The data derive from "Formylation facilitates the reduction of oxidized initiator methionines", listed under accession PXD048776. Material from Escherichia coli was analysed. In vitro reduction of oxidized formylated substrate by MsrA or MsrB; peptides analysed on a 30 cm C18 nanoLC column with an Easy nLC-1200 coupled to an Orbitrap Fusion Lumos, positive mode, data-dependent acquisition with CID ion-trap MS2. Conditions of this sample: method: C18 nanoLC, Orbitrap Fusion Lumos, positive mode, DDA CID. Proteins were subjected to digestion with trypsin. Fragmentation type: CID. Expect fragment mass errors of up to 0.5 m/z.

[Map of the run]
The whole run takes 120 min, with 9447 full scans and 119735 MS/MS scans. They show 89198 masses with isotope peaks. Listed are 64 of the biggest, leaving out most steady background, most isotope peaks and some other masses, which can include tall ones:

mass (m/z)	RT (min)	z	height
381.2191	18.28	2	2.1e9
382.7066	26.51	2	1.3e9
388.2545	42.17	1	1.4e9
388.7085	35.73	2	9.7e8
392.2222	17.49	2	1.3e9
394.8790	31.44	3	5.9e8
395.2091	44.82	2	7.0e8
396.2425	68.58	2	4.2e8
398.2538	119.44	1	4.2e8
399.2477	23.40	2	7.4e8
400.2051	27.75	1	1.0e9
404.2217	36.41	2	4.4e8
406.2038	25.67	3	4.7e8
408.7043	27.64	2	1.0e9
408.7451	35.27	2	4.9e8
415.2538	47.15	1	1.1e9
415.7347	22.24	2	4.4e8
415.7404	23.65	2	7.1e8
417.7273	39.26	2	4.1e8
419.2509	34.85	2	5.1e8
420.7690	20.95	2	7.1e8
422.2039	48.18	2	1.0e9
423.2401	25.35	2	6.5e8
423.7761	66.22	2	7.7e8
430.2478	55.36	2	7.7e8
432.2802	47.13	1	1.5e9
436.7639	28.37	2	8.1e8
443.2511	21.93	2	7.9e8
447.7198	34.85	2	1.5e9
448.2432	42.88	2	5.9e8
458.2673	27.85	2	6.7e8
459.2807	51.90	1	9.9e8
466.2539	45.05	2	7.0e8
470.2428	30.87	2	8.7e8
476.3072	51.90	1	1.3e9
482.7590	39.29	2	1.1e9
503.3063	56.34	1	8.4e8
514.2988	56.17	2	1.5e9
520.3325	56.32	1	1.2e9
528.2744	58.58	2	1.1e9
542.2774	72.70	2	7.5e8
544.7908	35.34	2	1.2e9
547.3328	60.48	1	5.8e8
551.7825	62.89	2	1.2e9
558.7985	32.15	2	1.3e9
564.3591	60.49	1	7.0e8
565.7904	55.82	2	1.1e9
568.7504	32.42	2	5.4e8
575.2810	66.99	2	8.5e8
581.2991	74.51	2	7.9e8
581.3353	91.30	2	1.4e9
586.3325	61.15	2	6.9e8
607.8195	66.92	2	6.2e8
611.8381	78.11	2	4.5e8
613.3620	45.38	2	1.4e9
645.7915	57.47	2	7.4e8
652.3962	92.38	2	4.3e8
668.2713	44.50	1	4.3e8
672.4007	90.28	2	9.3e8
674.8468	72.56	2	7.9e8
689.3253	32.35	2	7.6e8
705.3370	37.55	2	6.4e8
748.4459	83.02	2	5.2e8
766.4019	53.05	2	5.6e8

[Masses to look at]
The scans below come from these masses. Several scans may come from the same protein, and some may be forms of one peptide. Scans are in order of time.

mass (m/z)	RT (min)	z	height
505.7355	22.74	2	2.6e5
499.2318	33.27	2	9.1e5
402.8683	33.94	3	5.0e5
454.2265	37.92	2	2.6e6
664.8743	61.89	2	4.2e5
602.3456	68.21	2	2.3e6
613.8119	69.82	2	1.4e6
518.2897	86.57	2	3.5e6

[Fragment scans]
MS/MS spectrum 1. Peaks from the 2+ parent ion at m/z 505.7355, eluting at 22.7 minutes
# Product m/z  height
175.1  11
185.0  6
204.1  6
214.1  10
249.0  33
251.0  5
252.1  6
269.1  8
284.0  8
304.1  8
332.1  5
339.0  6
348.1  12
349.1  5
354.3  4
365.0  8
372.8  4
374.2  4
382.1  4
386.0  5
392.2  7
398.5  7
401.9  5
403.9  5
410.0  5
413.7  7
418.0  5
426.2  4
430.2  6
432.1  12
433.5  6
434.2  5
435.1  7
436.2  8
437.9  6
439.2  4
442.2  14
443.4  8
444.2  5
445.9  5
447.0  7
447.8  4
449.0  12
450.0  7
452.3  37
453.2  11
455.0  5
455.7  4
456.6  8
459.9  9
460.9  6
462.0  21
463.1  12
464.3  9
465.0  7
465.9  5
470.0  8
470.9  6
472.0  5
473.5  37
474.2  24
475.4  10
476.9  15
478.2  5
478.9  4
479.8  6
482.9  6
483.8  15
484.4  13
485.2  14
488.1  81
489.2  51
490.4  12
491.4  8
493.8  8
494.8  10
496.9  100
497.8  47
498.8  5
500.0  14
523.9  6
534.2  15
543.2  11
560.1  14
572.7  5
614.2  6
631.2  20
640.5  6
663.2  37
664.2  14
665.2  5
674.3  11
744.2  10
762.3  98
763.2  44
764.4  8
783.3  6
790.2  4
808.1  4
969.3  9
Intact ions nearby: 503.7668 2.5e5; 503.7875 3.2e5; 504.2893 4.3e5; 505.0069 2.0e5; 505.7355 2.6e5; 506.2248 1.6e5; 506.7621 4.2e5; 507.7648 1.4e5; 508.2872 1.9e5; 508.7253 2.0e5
Annotation:
mz,ion
204.1,y2 +GK
332.1,y3 +Q
463.1,y4 +M
534.2,y5 +A
663.2,y6 +E
762.3,y7 +V
249.0,b2 +TM(ox)
348.1,b3 +V
744.2,y7-H2O
790.2,b7-NH3
496.9,precursor-H2O^2
664.2,y6+i
763.2,y7+i
Rank 1: TM(ox)VEAMQGK (prob. 0.99)

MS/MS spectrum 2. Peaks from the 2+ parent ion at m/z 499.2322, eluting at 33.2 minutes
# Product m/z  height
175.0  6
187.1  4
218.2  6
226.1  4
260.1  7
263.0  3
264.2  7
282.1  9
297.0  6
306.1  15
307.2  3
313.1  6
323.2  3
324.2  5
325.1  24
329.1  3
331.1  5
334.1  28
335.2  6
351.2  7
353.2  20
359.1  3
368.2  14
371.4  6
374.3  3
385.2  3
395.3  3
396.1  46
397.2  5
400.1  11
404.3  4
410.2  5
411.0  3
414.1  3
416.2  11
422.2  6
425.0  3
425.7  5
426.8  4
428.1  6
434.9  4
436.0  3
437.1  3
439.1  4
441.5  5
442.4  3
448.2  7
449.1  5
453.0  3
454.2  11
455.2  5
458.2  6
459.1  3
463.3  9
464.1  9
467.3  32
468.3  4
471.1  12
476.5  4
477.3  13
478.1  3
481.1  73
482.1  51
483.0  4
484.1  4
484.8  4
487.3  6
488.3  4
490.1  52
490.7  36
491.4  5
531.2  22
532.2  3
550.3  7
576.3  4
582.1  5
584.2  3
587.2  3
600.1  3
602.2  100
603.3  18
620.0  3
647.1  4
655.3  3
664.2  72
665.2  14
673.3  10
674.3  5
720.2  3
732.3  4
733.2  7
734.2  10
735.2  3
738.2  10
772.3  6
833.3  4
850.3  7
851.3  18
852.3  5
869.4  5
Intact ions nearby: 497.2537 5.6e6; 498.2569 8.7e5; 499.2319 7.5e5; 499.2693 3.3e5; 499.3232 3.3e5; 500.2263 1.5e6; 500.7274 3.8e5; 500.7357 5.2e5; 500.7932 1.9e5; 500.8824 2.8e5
Annotation:
mz,ion
422.2,y3 +QM(ox)K
664.2,y5 +NQ
850.3,y6 +W
334.1,b2 +FW
448.2,b3 +N
576.3,b4 +Q
851.3,b6 +QM(ox)
306.1,a2
490.1,precursor-H2O^2
665.2,y5+i
852.3,b6+i
Rank 1: FWNQQM(ox)K (prob. 0.95)

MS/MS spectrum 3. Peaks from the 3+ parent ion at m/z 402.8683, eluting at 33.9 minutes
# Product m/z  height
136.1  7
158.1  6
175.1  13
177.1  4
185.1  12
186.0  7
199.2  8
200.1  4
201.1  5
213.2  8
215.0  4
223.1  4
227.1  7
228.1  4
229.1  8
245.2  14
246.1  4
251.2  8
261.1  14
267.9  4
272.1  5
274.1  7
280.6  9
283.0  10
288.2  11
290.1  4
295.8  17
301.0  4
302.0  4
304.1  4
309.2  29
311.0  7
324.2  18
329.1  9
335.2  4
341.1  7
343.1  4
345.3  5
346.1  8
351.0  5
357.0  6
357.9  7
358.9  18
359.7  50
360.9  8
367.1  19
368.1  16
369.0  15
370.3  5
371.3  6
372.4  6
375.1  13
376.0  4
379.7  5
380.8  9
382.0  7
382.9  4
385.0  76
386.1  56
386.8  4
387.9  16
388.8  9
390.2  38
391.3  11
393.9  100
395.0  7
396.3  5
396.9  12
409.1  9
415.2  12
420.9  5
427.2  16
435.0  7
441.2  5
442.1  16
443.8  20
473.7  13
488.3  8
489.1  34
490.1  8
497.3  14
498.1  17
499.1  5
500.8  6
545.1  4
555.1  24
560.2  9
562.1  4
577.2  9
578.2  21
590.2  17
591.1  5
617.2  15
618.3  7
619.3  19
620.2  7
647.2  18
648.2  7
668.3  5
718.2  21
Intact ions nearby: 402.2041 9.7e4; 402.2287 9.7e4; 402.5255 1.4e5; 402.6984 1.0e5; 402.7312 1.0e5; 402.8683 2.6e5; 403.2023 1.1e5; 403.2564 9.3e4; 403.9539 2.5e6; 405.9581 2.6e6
Annotation:
mz,ion
261.1,y3 +GGK
390.2,y4 +E
489.1,y5 +V
245.2,y5^2
560.2,y6 +A
280.6,y6^2
617.2,y7 +G
309.2,y7^2
427.2,b4
590.2,b5 +Y
295.8,b5^2
647.2,b6 +G
324.2,b6^2
718.2,b7 +A
359.7,b7^2
473.7,b9^2 +VE
409.1,b8^2 or b4-H2O
396.9,precursor-H2O^3
136.1,Imm-Y
391.3,y4+i
490.1,y5+i
591.1,b5+i
618.3,y7+i
648.2,b6+i
Rank 1: HFAAYGAVEGGK (prob. 0.99)

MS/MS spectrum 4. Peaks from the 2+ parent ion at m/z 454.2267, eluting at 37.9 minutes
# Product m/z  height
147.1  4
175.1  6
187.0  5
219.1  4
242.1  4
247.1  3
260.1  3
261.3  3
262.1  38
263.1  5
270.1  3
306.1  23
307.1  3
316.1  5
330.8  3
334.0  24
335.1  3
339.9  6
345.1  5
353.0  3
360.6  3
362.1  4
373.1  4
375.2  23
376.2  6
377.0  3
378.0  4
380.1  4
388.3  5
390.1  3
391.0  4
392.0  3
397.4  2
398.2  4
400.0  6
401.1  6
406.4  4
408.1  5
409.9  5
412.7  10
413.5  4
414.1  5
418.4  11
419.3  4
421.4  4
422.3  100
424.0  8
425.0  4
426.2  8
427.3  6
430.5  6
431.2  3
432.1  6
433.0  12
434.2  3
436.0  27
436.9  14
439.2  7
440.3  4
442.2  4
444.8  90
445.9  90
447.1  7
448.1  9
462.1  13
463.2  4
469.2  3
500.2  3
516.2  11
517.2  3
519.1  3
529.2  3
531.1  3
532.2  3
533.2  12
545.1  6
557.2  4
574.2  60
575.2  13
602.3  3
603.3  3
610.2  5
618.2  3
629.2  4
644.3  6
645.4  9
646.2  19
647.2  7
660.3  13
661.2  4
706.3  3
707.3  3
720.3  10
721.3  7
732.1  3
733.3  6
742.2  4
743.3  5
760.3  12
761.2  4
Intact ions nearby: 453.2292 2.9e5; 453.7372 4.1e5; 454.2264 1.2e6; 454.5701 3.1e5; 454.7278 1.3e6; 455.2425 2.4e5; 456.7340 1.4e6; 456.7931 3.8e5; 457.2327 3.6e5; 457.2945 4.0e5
Annotation:
mz,ion
175.1,y1 +R
262.1,y2 +S
375.2,y3 +I
574.2,y5 +QA
760.3,y6 +W
334.0,b2 +M(ox)W
462.1,b3 +Q
533.2,b4 +A
646.2,b5 +I
733.3,b6 +S
557.2,y5-NH3
743.3,y6-NH3
316.1,b2-H2O
629.2,b5-NH3
306.1,a2
444.8,precursor-H2O^2
376.2,y3+i
463.2,b3+i
575.2,y5+i
647.2,b5+i
761.2,y6+i
Rank 1: M(ox)WQAISR (prob. 0.99)

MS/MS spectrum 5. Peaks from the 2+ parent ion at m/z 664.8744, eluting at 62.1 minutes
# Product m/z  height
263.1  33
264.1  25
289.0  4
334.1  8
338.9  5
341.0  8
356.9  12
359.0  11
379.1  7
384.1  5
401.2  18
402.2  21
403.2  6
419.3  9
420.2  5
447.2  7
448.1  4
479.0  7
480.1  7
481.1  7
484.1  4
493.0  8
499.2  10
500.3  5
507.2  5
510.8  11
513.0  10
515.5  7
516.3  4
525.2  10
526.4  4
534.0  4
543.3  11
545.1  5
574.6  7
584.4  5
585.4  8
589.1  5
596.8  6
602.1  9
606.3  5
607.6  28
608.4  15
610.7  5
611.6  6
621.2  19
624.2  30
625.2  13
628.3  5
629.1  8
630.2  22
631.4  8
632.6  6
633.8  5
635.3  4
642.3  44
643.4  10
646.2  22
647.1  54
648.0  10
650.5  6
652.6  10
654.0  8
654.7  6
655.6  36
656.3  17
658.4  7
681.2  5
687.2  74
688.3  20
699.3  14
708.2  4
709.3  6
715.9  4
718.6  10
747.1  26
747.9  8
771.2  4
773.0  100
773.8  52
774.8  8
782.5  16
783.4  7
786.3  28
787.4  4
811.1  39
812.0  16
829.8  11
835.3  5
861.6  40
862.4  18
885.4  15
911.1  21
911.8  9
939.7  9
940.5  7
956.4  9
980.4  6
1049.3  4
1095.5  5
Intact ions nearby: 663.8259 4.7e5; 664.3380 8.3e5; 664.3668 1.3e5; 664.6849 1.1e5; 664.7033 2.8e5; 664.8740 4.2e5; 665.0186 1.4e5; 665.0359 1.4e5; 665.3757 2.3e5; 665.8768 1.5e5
Annotation:
mz,ion
630.2,y6
687.2,y7 +G
786.3,y8 +V
885.4,y9 +V
956.4,y10 +A
621.2,y13^2 +ATI
543.3,b6
642.3,b7 +V
699.3,b8 +G
980.4,b11 +PLA
1095.5,b12 +D
402.2,y4-H2O
525.2,b6-H2O
624.2,b7-H2O
681.2,b8-H2O
655.6,precursor-H2O^2
526.4,b6-H2O+i
625.2,b7-H2O+i
631.4,y6+i
643.4,b7+i
688.3,y7+i
787.4,y8+i
Rank 1: SATIAVVGPLADSK (prob. 0.99)

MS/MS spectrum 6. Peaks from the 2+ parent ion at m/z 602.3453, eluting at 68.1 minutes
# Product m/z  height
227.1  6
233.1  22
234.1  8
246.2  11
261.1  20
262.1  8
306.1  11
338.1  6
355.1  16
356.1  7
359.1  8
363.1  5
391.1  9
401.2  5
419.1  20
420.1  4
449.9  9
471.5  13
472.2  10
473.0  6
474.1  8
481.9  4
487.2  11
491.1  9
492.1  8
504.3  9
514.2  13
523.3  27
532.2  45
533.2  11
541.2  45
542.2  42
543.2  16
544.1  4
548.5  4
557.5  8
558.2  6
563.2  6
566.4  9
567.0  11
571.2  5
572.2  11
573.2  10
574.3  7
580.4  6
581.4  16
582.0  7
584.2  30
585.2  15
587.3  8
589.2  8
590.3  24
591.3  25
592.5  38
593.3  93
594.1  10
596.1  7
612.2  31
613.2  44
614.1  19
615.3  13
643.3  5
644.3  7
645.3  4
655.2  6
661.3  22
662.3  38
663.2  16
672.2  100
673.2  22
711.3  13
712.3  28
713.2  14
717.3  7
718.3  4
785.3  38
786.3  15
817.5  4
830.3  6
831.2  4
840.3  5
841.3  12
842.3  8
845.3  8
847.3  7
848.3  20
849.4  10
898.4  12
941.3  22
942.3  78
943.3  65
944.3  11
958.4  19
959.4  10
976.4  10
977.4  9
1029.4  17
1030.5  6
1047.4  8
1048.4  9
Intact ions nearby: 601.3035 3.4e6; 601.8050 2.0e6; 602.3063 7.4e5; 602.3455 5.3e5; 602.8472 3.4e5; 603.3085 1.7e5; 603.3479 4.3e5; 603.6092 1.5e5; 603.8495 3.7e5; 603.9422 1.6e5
Annotation:
mz,ion
246.2,y2 +AR
359.1,y3 +I
487.2,y4 +Q
672.2,y6 +GQ
785.3,y7 +L
898.4,y8 +I
449.9,y8^2
523.3,y9^2 +F
306.1,b3 +SAF
419.1,b4 +I
532.2,b5 +L
589.2,b6 +G
717.3,b7 +Q
845.3,b8 +Q
958.4,b9 +I
1029.4,b10 +A
655.2,y6-NH3
401.2,b4-H2O
514.2,b5-H2O
571.2,b6-H2O
941.3,b9-NH3
391.1,a4
593.3,precursor-H2O^2
420.1,b4+i
533.2,b5+i
673.2,y6+i
786.3,y7+i
959.4,b9+i
1030.5,b10+i
Rank 1: SAFILGQQIAR (prob. 0.99)

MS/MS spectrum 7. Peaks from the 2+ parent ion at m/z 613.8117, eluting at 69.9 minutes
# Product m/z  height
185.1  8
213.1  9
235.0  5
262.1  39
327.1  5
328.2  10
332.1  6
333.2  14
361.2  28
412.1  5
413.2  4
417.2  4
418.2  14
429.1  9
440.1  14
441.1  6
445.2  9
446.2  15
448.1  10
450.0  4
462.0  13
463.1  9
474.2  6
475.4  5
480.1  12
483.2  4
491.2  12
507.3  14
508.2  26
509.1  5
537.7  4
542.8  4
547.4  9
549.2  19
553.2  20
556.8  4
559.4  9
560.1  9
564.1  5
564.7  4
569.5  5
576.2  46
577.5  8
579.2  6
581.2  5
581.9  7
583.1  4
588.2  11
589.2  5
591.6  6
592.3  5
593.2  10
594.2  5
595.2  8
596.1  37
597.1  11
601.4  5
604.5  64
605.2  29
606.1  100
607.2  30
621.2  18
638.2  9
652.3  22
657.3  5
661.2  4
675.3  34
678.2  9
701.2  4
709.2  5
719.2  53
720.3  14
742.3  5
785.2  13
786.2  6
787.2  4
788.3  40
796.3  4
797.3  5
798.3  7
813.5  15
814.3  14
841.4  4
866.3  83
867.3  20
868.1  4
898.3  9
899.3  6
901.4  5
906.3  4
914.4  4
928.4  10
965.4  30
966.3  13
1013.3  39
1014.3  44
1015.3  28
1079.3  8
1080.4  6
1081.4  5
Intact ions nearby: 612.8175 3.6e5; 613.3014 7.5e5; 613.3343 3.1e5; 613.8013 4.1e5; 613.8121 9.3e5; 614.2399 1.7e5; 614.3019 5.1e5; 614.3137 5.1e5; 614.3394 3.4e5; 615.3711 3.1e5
Annotation:
mz,ion
448.1,y4
549.2,y5 +T
606.1,y6 +G
719.2,y7 +I
866.3,y8 +F
965.4,y9 +V
483.2,y9^2
1079.3,y10 +N
262.1,b2 +FN
361.2,b3 +V
508.2,b4 +F
621.2,b5 +I
678.2,b6 +G
588.2,y6-H2O
701.2,y7-H2O
491.2,b4-NH3
661.2,b6-NH3
480.1,a4
333.2,y3 or a3
604.5,precursor-H2O^2
509.1,b4+i
607.2,y6+i
720.3,y7+i
867.3,y8+i
966.3,y9+i
1080.4,y10+i
Rank 1: FNVFIGTDSAR (prob. 0.99)

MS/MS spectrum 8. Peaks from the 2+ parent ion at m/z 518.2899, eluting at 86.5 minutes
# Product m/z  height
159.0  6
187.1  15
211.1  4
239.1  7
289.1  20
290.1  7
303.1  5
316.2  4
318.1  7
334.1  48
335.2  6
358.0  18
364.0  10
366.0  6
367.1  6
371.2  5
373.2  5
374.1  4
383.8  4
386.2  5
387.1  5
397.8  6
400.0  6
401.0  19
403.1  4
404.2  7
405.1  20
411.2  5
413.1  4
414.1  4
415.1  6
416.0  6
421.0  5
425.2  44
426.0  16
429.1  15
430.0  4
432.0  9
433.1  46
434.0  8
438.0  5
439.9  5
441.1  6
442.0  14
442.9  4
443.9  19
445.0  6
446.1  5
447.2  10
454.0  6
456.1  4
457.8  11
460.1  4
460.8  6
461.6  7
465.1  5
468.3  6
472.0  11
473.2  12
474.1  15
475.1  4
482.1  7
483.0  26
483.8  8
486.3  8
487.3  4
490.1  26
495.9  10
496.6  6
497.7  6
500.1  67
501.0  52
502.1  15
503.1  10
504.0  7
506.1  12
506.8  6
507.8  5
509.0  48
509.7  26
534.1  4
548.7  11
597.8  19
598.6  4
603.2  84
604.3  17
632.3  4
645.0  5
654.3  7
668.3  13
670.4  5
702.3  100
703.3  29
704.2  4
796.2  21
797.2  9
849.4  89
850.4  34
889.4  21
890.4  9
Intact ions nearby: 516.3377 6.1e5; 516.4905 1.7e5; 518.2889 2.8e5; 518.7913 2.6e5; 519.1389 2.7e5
Annotation:
mz,ion
373.2,y3 +LLK
603.2,y5 +TE
702.3,y6 +V
849.4,y7 +F
425.2,y7^2
187.1,b2 +DA
334.1,b3 +F
433.1,b4 +V
534.1,b5 +T
889.4,b8 +ELL
415.1,b4-H2O
159.0,a2
405.1,a4
509.0,precursor-H2O^2
434.0,b4+i
604.3,y5+i
703.3,y6+i
850.4,y7+i
890.4,b8+i
Rank 1: DAFVTELLK (prob. 0.99)

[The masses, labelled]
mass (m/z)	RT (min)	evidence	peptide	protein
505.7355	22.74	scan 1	TM(ox)VEAMQGK	bglX
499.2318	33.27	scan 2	FWNQQM(ox)K	bglX
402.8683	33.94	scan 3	HFAAYGAVEGGK	bglX
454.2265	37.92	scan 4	M(ox)WQAISR	yniA
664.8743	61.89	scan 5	SATIAVVGPLADSK	bglX
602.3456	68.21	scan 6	SAFILGQQIAR	yniA
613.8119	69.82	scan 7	FNVFIGTDSAR	bglX
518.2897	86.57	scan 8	DAFVTELLK	bglX

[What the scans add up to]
- Scans 1, 2, 3, 5, 7 and 8: 6 peptides of Periplasmic beta-glucosidase (bglX, P33363). These scans cover residues 35-43, 187-195, 209-220, 410-423, 732-738 and 746-756 of its 765 residues.
- Scans 4 and 6: 2 peptides of Probable ketoamine kinase YniA (yniA, P58065). These scans cover residues 1-7 and 102-112 of its 286 residues.